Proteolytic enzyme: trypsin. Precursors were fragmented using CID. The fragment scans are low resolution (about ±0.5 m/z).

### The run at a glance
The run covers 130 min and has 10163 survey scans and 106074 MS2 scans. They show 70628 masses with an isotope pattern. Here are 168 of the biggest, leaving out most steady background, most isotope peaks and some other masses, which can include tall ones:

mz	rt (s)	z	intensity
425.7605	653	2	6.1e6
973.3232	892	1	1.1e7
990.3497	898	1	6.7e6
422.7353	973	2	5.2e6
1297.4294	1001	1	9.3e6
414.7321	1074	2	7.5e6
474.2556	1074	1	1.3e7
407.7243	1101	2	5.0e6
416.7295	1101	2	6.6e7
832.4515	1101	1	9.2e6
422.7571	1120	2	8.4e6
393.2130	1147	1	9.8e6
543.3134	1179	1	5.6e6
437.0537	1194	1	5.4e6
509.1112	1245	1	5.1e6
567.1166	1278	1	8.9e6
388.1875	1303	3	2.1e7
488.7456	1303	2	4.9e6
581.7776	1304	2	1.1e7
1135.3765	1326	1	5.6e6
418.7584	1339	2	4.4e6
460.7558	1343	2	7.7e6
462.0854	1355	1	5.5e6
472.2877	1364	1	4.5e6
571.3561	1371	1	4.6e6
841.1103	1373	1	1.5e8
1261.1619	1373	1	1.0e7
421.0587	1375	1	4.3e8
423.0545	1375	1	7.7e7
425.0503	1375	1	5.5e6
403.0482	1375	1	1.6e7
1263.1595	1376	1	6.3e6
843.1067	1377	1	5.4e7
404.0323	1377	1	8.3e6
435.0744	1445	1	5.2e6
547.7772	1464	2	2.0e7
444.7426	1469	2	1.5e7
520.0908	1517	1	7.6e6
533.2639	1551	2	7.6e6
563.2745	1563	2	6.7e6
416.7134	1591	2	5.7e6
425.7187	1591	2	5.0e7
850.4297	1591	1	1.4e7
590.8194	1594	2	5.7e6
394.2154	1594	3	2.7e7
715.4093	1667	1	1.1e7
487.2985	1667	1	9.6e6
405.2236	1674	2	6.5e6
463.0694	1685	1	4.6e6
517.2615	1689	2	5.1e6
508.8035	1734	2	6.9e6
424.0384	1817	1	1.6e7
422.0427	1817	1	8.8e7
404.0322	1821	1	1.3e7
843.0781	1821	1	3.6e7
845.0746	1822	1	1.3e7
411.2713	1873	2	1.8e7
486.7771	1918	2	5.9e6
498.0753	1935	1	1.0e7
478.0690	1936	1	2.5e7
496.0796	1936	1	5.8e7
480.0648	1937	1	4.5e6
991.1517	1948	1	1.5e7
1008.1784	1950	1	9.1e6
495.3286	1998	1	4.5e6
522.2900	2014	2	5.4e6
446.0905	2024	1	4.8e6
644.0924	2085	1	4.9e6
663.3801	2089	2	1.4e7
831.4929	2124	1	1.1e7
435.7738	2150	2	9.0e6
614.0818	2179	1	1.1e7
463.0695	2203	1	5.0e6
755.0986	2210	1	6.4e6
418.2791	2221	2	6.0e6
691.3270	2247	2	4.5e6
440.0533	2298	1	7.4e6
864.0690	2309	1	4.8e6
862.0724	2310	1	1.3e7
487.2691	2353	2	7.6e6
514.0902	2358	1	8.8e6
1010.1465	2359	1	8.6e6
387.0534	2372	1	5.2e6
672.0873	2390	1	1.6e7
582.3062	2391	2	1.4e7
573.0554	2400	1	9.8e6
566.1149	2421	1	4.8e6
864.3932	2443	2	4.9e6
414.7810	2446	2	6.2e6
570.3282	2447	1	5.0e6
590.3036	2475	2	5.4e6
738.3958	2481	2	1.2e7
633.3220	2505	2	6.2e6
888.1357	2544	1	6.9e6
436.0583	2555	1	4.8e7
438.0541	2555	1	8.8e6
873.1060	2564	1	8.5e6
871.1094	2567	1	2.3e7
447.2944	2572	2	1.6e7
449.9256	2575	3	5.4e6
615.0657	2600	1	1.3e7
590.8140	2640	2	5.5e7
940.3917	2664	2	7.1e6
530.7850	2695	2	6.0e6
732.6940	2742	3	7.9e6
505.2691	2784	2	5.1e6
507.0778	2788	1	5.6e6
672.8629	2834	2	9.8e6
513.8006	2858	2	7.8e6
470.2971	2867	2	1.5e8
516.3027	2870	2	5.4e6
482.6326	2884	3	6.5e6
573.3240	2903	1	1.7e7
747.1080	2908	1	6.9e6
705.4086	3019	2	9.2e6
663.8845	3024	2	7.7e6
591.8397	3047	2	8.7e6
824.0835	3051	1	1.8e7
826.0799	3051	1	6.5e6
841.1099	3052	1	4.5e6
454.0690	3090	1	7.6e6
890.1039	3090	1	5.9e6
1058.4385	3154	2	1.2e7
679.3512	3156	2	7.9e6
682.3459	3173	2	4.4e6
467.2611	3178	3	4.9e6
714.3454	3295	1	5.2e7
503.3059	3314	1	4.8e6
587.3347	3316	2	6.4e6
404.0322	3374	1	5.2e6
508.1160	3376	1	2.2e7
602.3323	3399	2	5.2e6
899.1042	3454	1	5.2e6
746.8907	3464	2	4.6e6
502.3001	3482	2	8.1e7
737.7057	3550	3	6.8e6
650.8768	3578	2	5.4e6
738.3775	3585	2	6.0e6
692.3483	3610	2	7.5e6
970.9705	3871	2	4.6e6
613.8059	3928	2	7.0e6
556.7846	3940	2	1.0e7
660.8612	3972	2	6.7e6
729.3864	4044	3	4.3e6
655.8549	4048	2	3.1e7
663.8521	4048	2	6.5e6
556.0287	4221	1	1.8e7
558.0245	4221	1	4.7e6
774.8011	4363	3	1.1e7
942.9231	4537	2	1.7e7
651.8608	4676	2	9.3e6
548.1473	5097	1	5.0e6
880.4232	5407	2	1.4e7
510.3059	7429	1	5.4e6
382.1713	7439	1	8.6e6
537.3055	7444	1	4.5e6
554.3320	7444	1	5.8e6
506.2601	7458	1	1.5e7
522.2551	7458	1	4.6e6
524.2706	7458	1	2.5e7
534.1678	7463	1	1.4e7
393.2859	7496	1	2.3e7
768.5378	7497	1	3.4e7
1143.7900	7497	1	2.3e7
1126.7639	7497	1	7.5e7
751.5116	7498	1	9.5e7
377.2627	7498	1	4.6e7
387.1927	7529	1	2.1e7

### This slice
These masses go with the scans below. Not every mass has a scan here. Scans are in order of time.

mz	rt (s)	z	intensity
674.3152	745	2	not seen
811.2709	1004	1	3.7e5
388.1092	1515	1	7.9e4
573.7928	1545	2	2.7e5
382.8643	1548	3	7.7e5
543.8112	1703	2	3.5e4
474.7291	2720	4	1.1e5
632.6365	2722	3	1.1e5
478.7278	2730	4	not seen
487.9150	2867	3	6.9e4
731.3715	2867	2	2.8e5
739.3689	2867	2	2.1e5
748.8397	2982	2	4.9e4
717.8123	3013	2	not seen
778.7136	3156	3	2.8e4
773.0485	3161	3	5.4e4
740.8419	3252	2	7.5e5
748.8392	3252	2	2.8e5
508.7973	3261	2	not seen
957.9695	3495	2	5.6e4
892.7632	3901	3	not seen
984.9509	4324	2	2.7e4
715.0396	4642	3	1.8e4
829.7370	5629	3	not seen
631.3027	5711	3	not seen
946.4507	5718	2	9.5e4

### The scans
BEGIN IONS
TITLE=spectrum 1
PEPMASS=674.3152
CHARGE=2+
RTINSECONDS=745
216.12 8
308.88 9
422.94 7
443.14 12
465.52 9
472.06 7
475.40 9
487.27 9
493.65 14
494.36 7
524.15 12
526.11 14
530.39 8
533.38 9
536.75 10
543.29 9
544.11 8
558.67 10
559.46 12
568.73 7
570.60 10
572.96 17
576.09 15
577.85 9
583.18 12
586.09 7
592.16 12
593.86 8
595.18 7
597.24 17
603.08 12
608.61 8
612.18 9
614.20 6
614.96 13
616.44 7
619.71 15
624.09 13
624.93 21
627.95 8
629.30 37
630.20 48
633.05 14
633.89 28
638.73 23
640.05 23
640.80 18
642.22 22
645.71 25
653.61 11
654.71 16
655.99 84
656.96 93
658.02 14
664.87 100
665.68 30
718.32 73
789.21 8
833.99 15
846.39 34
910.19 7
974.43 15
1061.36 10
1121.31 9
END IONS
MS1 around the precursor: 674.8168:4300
Labelled peaks:
664.87,p-H2O^2+
718.32,y7
630.20,b7
846.39,y9
974.43,y10
559.46,b6
1061.36,y11
612.18,b7-H2O
789.21,y8
216.12,b2
Proposed peptide: SQASQGAPSSSNAR 85%

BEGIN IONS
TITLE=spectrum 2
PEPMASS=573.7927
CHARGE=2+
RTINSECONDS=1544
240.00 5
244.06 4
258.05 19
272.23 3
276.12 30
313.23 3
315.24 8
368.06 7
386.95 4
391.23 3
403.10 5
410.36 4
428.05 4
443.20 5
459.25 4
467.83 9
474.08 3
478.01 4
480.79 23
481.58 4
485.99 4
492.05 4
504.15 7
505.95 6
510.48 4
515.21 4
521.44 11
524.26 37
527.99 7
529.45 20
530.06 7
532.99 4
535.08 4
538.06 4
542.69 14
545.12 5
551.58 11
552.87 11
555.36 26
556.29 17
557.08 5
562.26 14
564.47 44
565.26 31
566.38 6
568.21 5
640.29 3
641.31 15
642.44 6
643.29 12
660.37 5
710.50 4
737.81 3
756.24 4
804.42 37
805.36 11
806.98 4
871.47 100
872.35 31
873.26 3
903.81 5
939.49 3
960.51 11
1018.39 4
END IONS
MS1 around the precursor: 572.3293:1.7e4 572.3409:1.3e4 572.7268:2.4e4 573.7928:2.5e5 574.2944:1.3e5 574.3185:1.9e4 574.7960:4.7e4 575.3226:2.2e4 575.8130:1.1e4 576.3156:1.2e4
Labelled peaks:
871.47,b8
564.47,p-H2O^2+
804.42,y6
524.26,y9^2+
872.35,b8 13C
276.12,y2
480.79,y8^2+
258.05,y2-H2O
641.31,y5
643.29,b6
805.36,y6 13C
960.51,y8
315.24,a4
504.15,y4
642.44,y5 13C
244.06,b3
391.23,y3
Proposed peptide: VSGVYHLDEK 99%

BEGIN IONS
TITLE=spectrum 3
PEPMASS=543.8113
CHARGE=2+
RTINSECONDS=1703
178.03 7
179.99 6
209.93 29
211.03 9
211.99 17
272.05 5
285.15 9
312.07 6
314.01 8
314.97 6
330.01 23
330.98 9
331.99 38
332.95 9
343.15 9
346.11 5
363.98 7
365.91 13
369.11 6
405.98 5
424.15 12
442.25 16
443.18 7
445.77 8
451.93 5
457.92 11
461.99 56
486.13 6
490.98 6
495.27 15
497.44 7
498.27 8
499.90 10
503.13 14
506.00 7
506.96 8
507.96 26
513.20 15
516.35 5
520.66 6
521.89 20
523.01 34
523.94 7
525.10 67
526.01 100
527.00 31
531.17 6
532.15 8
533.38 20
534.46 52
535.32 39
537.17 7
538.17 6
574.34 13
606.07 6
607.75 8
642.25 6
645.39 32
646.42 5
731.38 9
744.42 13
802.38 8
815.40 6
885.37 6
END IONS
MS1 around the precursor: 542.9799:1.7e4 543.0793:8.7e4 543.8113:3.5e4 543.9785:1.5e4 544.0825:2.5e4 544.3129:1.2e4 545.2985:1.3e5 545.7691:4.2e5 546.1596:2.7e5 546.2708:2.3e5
Labelled peaks:
534.46,p-H2O^2+
645.39,y6
442.25,b5
513.20,b6
495.27,b6-H2O
574.34,y5
744.42,y7
457.92,y9^2+
343.15,b4
642.25,b7
815.40,y8
646.42,y6 13C
272.05,b3
346.11,y3
Proposed peptide: ATVAVAEVQAK 99%

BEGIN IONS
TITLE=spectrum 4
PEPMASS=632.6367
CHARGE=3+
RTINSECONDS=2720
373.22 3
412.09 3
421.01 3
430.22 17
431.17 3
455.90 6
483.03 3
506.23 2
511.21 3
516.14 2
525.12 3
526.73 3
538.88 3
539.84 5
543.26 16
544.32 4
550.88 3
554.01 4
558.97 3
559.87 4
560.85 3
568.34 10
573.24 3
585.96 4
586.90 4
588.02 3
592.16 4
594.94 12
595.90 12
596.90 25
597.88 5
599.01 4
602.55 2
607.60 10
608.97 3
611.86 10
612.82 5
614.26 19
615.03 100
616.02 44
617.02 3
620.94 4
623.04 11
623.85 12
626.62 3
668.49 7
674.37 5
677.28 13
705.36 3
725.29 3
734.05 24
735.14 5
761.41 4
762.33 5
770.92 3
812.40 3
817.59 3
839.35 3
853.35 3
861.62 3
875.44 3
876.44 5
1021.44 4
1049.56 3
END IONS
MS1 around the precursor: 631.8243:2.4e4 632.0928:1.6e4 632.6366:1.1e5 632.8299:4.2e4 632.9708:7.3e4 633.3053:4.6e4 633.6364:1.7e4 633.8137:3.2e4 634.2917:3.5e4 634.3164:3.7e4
Labelled peaks:
734.05,b12^2+
430.22,y4
543.26,y5
677.28,b11^2+
611.86,b10^2+
568.34,b9^2+
674.37,y6
876.44,y8
761.41,y7
544.32,y5 13C
373.22,y3
431.17,y4 13C
770.92,y13^2+
Proposed peptide: FAHKDEEYDSMLGVVR 99%

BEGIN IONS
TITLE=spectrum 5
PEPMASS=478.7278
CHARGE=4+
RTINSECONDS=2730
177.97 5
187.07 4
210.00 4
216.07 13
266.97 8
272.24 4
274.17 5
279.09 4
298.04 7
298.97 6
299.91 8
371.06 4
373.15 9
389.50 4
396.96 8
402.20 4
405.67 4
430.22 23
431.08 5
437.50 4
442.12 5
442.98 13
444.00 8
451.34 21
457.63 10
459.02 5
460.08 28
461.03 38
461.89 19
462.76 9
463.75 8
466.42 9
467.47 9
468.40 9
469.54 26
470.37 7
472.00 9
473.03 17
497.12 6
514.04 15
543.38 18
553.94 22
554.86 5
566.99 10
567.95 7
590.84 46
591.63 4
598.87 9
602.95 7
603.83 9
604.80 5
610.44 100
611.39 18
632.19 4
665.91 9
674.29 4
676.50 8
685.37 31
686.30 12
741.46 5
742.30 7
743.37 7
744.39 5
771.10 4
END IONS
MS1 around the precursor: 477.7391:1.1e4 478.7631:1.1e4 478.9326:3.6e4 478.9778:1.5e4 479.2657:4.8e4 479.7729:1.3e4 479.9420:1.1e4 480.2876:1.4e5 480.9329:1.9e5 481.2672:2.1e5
Compared with scan 4, this peptide measures about 15.99 Da heavier. Shared peaks include that scan's y3, y4 and y5. Shifted by that mass, divided by the ion's charge: scan 4's b11^2+ to 685.37.
Labelled peaks:
685.37,b11^2+
430.22,y4
543.38,y5
373.15,y3
274.17,y2
431.08,y4 13C
Proposed peptide: FAHKDEEYDSM(ox)LGVVR 90%

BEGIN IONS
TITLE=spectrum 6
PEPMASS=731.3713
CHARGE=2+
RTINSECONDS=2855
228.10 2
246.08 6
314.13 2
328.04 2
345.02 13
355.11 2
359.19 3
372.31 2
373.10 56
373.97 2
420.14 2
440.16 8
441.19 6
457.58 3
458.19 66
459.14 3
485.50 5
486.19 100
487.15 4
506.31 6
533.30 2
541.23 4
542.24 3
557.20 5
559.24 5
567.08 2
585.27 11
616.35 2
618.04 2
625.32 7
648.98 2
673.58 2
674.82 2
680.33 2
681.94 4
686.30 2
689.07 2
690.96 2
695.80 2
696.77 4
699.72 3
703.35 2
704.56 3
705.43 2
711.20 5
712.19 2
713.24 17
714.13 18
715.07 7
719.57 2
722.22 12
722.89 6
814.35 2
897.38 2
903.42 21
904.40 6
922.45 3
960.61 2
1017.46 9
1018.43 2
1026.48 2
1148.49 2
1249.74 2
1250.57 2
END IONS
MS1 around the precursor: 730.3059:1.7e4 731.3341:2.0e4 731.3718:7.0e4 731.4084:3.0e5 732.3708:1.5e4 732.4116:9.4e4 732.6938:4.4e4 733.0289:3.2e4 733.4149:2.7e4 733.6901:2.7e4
Labelled peaks:
903.42,y9
722.22,p-H2O^2+
1017.46,y10
625.32,y12^2+
246.08,y2
904.40,y9 13C
559.24,b5
681.94,y13^2+
541.23,b5-H2O
1018.43,y10 13C
Proposed peptide: VLTMNPTGDLSSAR 99%

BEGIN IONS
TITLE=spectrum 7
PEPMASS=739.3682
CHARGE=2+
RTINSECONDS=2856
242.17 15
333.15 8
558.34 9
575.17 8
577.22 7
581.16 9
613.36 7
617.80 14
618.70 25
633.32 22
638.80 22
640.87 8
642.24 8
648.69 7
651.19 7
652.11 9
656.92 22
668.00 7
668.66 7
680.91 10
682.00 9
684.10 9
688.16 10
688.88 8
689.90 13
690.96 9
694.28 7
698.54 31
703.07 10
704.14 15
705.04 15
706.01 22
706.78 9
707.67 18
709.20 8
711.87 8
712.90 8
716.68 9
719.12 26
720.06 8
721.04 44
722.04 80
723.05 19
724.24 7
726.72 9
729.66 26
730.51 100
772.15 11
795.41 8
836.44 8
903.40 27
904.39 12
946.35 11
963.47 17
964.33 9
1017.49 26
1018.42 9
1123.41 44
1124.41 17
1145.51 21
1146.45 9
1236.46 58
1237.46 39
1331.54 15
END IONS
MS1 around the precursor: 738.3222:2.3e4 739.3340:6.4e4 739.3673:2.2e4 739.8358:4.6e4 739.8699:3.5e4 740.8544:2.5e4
Compared with scan 6, the neutral mass is about 15.99 Da heavier. Recurring here: that scan's y9 and y10. Moved by the same mass, divided by the ion's charge: scan 6's b5 to 575.17, y12^2+ to 633.32, y13^2+ to 689.90.
Labelled peaks:
730.51,p-H2O^2+
903.40,y9
1017.49,y10
633.32,y12^2+
1145.51,b11
689.90,y13^2+
904.39,y9 13C
558.34,b5-NH3
1018.42,y10 13C
1146.45,b11 13C
333.15,y3
575.17,b5
Proposed peptide: VLTM(ox)NPTGDLSSAR 99%

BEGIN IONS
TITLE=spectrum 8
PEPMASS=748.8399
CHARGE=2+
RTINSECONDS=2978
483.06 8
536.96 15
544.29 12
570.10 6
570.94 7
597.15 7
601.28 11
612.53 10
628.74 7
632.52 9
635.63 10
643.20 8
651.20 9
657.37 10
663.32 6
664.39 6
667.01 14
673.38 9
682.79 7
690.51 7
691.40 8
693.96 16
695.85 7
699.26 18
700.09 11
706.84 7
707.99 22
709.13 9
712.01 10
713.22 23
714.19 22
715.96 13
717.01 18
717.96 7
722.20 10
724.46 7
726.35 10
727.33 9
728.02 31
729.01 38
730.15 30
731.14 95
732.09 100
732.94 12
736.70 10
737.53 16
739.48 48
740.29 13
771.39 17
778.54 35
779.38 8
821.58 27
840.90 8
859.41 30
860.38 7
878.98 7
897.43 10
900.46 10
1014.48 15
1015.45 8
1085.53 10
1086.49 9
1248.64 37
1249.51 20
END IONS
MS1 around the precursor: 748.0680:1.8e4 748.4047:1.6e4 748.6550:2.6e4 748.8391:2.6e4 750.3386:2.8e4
Labelled peaks:
739.48,p-H2O^2+
1248.64,y11
1249.51,y11 13C
771.39,y7
1014.48,y9
544.29,y4
601.28,y5
900.46,y8
726.35,b6
1085.53,y10
1015.45,y9 13C
483.06,b4
597.15,b5
Proposed peptide: TM(ox)YANEGLGSFYK 99%

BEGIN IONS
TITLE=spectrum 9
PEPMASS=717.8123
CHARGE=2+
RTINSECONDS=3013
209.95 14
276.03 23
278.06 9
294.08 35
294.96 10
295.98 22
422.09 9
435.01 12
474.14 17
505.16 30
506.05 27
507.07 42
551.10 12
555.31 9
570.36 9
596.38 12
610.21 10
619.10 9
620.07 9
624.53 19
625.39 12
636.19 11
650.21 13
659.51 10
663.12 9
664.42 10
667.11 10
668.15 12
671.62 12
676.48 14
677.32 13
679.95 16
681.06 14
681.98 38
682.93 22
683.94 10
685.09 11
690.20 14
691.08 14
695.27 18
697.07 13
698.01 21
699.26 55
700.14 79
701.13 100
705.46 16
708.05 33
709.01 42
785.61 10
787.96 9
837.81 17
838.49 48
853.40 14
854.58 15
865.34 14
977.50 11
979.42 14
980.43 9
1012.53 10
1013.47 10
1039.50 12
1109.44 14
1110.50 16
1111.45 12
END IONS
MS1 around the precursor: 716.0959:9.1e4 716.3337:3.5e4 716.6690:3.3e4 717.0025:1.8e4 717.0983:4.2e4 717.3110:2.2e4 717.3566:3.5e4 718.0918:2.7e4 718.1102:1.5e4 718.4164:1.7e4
Labelled peaks: -
Proposed peptide: not identified

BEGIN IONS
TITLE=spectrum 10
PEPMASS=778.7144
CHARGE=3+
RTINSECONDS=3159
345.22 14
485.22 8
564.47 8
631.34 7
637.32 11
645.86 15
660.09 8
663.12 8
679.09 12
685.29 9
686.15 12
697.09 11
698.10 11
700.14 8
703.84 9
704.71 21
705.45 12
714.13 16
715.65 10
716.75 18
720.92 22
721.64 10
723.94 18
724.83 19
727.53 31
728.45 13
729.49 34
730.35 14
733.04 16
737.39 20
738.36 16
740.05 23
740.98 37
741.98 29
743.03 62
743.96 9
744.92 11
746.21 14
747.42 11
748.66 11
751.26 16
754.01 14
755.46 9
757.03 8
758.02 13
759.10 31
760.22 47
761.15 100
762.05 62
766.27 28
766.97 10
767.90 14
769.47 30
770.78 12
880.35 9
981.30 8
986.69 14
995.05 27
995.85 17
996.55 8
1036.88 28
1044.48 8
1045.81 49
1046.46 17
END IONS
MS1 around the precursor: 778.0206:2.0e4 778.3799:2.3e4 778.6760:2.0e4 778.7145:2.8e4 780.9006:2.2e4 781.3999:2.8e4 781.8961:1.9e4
Labelled peaks: -
Proposed peptide: no confident match

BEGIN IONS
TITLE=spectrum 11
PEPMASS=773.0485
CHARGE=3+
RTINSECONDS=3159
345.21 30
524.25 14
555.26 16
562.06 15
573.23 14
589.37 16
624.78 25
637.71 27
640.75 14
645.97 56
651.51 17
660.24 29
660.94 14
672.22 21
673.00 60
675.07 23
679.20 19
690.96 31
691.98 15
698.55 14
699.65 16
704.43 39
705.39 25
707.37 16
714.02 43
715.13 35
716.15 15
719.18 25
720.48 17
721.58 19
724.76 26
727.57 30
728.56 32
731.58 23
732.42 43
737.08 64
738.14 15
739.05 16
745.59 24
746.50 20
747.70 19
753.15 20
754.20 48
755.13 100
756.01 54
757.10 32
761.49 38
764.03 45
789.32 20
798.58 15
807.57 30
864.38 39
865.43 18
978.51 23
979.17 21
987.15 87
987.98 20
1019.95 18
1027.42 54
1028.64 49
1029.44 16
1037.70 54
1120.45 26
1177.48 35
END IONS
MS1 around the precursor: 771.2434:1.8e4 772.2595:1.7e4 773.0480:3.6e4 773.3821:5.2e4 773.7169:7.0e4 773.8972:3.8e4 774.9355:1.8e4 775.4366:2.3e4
Labelled peaks:
987.15,b16^2+
645.97,b11^2+
1037.70,b17^2+
1027.42,y8
704.43,b6 or y6
864.38,y7
727.57,b12^2+
345.21,y3
807.57,b13^2+ or y13^2+
865.43,y7 13C
555.26,y5-H2O
699.65,y11^2+
798.58,b13-H2O^2+ or y13-H2O^2+
524.25,b9^2+
573.23,y5
Proposed peptide: ILNHLITNQNEYC(cam)MEVTPK 99%

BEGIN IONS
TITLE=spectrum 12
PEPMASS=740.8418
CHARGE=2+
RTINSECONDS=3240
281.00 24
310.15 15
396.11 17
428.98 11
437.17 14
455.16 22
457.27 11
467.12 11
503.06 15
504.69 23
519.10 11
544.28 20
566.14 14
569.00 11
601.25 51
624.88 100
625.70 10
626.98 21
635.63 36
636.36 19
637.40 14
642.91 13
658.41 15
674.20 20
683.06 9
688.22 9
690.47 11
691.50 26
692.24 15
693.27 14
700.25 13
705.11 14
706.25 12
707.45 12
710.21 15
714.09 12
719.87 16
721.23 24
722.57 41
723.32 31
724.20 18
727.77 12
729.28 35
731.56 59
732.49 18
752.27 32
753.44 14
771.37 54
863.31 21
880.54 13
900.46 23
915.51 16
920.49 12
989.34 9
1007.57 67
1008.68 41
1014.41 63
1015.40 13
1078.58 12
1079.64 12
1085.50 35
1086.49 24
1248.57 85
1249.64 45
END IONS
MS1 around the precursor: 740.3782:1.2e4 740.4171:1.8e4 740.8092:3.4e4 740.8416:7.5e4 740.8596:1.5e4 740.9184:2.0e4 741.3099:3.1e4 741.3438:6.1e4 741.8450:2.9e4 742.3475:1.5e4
Compared with scan 8, the neutral mass is about 16.00 Da lighter. Shared peaks include that scan's y4, y5, y7, y8, y9, y10 and y11. Moved by the same mass: that scan's b4 to 467.12, b6 to 710.21.
Labelled peaks:
624.88,y11^2+
1248.57,y11
1014.41,y9
731.56,p-H2O^2+
771.37,y7
601.25,y5
1249.64,y11 13C
1085.50,y10
1086.49,y10 13C
900.46,y8
863.31,b8-NH3
544.28,y4
396.11,b3
710.21,b6
692.24,b6-H2O
310.15,y2
1015.40,y9 13C
690.47,y12^2+
457.27,y3
467.12,b4
Proposed peptide: TMYANEGLGSFYK 99%

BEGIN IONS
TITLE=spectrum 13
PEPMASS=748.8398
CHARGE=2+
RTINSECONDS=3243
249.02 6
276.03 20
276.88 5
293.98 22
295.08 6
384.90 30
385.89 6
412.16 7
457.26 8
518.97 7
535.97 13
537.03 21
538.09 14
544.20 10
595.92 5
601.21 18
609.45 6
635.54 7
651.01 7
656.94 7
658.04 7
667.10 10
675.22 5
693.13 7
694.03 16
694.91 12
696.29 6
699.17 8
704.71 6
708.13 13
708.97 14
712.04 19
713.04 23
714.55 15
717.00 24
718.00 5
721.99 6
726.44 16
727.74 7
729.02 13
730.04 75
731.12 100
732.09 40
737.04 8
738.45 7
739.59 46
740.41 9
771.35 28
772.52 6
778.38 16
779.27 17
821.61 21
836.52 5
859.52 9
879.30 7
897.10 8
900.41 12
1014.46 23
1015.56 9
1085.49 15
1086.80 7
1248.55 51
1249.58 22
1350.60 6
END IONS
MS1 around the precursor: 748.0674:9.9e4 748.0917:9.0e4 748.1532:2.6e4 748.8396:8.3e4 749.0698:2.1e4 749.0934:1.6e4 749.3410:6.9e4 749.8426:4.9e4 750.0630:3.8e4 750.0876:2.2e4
The same precursor as scan 8, but 4 min later. Recurring here: that scan's y4, y5, y7, y8, y9, y10 and y11.
Labelled peaks:
1248.55,y11
739.59,p-H2O^2+
771.35,y7
1014.46,y9
1249.58,y11 13C
601.21,y5
1085.49,y10
900.41,y8
544.20,y4
1015.56,y9 13C
457.26,y3
879.30,b8-NH3
412.16,b3
772.52,y7 13C
1350.60,b12
696.29,y6-H2O
249.02,b2
Proposed peptide: TM(ox)YANEGLGSFYK 99%

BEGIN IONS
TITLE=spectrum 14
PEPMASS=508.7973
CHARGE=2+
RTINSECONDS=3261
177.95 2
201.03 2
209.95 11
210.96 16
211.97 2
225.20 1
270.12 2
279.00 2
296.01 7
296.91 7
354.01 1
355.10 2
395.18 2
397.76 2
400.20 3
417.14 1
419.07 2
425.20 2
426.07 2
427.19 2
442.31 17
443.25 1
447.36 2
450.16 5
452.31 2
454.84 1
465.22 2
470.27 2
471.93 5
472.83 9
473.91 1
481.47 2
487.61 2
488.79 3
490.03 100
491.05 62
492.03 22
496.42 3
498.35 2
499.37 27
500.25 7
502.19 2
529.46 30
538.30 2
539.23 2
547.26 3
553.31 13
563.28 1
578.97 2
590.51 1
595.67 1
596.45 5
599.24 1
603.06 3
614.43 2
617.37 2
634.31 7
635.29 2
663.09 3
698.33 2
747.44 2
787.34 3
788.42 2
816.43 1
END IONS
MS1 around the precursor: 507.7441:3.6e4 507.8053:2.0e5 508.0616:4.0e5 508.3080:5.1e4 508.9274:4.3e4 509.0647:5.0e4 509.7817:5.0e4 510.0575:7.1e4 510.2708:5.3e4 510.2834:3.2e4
Labelled peaks:
442.31,a5
634.31,y5
547.26,y4
400.20,y3
452.31,b5-H2O
747.44,y6
635.29,y5 13C
Proposed peptide: VGLLSFPQR 90%

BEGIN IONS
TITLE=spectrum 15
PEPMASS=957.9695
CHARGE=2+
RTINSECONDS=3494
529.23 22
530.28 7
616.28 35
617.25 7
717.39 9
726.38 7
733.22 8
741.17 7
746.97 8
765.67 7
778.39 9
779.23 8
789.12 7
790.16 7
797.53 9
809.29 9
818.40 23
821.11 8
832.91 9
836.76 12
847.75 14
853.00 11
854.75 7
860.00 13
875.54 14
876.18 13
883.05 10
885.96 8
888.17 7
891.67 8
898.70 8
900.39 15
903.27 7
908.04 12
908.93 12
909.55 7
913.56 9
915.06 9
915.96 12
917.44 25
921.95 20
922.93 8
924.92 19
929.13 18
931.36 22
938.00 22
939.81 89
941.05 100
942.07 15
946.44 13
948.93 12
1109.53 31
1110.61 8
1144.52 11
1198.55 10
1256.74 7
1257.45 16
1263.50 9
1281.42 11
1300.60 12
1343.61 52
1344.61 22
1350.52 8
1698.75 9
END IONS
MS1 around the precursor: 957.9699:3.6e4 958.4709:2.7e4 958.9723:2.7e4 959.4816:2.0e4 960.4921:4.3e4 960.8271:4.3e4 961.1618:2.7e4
Labelled peaks:
1343.61,y12
616.28,y6
1109.53,y10
818.40,y8
1344.61,y12 13C
529.23,y5
946.44,y9
948.93,p-H2O^2+
1198.55,b10
717.39,y7
778.39,a7
1110.61,y10 13C
617.25,y6 13C
1256.74,y11
530.28,y5 13C
Proposed peptide: LEDTISFYQTTSPDVAK 99%

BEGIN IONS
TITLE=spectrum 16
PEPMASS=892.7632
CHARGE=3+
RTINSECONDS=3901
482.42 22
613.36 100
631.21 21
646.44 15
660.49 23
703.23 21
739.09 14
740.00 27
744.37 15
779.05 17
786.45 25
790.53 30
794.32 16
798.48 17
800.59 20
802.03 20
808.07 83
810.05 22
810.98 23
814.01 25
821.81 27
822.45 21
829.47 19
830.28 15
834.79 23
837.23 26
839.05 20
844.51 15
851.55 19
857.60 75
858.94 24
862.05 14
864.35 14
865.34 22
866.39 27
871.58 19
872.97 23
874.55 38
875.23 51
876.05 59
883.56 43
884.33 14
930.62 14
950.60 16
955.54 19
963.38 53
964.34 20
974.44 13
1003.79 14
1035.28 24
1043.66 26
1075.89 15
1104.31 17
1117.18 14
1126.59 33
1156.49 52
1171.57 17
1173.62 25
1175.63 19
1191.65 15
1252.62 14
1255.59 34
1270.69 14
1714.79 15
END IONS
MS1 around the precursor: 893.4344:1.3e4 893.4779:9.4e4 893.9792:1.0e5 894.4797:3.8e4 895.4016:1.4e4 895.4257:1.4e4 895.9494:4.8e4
Labelled peaks:
613.36,b6
857.60,b17^2+
963.38,y9
866.39,y8
821.81,b16^2+
786.45,b15^2+
810.05,y16^2+
482.42,y9^2+
703.23,y7
964.34,y9 13C
1171.57,b11
646.44,y6
1075.89,y21^2+
1252.62,b12-H2O
1270.69,b12
Proposed peptide: VVEVVSGDC(cam)IIVADDAAPYGSPSAER 90%

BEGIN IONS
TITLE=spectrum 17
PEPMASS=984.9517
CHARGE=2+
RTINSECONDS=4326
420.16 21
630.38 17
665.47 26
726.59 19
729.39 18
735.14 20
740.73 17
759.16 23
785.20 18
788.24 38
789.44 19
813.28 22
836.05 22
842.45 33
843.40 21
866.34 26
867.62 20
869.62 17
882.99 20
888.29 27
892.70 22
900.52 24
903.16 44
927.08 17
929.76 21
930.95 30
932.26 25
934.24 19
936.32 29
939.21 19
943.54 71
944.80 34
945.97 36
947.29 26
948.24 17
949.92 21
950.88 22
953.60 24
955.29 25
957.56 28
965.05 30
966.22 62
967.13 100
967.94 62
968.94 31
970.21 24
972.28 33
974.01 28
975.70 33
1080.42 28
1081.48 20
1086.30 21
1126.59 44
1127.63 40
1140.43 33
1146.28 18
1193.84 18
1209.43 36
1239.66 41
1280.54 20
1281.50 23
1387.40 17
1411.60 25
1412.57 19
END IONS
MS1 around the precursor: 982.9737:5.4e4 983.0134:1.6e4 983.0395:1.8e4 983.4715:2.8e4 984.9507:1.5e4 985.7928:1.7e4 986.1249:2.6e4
Labelled peaks: -
Proposed peptide: not identified

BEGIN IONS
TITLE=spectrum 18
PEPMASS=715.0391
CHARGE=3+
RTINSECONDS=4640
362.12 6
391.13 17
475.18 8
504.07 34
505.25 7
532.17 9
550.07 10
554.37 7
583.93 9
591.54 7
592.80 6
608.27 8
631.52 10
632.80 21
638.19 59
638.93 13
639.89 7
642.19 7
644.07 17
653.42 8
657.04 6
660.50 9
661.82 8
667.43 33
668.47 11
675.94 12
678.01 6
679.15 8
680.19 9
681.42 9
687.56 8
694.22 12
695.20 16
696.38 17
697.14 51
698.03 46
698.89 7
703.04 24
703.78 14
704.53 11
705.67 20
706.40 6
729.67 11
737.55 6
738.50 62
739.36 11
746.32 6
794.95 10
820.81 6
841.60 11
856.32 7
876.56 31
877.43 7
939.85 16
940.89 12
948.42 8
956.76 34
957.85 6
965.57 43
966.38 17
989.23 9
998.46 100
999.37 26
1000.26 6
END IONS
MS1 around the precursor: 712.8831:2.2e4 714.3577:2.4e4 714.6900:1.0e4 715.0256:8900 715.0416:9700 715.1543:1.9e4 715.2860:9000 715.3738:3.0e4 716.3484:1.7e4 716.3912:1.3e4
Labelled peaks:
998.46,b18^2+
738.50,y13^2+
965.57,y17^2+
504.07,y4
667.43,b6
876.56,b16^2+
391.13,y3
668.47,b6 13C
794.95,y14^2+
631.52,y11^2+
505.25,y4 13C
554.37,b5
746.32,y6
Proposed peptide: VLPIMLDVGTNNEELLEDK picked at isotope +1 90%

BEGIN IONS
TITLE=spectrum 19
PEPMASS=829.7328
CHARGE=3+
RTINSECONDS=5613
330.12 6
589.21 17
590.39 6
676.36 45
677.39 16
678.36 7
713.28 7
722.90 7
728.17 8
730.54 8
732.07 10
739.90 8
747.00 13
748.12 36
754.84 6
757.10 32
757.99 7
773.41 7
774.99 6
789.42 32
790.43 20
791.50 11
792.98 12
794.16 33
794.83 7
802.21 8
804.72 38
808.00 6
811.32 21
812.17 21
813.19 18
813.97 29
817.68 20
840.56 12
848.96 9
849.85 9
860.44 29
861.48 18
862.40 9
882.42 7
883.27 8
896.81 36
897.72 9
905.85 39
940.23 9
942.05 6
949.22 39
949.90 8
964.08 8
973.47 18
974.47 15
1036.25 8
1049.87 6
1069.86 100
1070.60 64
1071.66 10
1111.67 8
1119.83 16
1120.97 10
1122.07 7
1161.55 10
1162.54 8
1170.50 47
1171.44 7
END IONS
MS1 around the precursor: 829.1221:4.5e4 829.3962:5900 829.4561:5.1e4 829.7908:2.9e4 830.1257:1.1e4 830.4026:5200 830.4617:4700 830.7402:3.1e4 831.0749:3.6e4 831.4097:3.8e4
Labelled peaks: -
Proposed peptide: no confident match

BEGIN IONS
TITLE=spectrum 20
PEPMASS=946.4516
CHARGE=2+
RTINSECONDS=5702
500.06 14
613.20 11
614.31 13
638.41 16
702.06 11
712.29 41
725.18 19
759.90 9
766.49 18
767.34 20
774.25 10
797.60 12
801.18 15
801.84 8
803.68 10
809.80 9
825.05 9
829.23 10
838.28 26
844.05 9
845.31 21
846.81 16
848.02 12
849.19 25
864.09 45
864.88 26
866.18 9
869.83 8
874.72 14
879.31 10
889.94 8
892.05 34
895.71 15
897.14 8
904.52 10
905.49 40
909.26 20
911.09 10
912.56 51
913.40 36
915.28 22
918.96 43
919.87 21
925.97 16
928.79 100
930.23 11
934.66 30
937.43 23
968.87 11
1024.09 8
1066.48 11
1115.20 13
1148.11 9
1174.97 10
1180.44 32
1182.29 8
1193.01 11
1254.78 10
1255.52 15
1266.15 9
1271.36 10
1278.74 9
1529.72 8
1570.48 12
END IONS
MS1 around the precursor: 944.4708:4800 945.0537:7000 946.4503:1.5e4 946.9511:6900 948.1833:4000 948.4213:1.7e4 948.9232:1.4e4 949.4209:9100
Labelled peaks:
712.29,b7
1180.44,y10
838.28,y7
937.43,p-H2O^2+
725.18,y6
500.06,b5
1066.48,y9
613.20,b6
889.94,y16^2+
1529.72,b14
Proposed peptide: (ac)-ASLADLVNLDLSDC(cam)TDK 99%

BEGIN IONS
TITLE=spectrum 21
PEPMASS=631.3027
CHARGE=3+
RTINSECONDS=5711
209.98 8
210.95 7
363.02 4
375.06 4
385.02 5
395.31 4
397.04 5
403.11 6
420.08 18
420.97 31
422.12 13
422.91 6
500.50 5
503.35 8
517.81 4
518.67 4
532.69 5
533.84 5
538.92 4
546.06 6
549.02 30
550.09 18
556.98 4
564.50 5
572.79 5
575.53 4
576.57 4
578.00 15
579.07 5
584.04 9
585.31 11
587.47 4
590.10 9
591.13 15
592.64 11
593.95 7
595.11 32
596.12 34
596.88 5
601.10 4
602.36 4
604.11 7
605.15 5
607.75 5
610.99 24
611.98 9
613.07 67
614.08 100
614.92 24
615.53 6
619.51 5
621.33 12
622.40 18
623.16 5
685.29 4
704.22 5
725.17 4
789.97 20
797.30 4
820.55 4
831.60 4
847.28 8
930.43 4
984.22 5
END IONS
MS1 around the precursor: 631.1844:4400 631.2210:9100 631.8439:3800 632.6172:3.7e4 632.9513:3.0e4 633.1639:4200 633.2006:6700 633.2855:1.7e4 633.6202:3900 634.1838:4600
Labelled peaks:
613.07,b6
789.97,y14^2+
420.08,y7^2+
591.13,y10^2+
621.33,y5-NH3
585.31,a6
533.84,y9^2+
725.17,y6
Proposed peptide: (ac)-ASLADLVNLDLSDC(cam)TDK 99%

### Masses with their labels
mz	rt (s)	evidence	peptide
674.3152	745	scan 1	SQASQGAPSSSNAR
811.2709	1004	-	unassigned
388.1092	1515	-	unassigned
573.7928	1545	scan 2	VSGVYHLDEK
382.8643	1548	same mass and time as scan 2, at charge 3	VSGVYHLDEK
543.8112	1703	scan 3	ATVAVAEVQAK
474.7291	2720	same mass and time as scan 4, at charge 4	FAHKDEEYDSMLGVVR
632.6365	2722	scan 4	FAHKDEEYDSMLGVVR
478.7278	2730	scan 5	FAHKDEEYDSM(ox)LGVVR
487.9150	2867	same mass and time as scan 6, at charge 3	VLTMNPTGDLSSAR
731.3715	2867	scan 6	VLTMNPTGDLSSAR
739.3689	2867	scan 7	VLTM(ox)NPTGDLSSAR
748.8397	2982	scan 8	TM(ox)YANEGLGSFYK
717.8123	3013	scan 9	unassigned
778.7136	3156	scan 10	unassigned
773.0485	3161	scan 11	ILNHLITNQNEYC(cam)MEVTPK
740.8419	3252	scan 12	TMYANEGLGSFYK
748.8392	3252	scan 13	TM(ox)YANEGLGSFYK
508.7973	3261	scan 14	VGLLSFPQR
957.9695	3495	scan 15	LEDTISFYQTTSPDVAK
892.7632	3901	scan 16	VVEVVSGDC(cam)IIVADDAAPYGSPSAER
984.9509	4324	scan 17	unassigned
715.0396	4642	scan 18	VLPIMLDVGTNNEELLEDK picked at isotope +1
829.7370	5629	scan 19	unassigned
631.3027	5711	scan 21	(ac)-ASLADLVNLDLSDC(cam)TDK
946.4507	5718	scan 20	(ac)-ASLADLVNLDLSDC(cam)TDK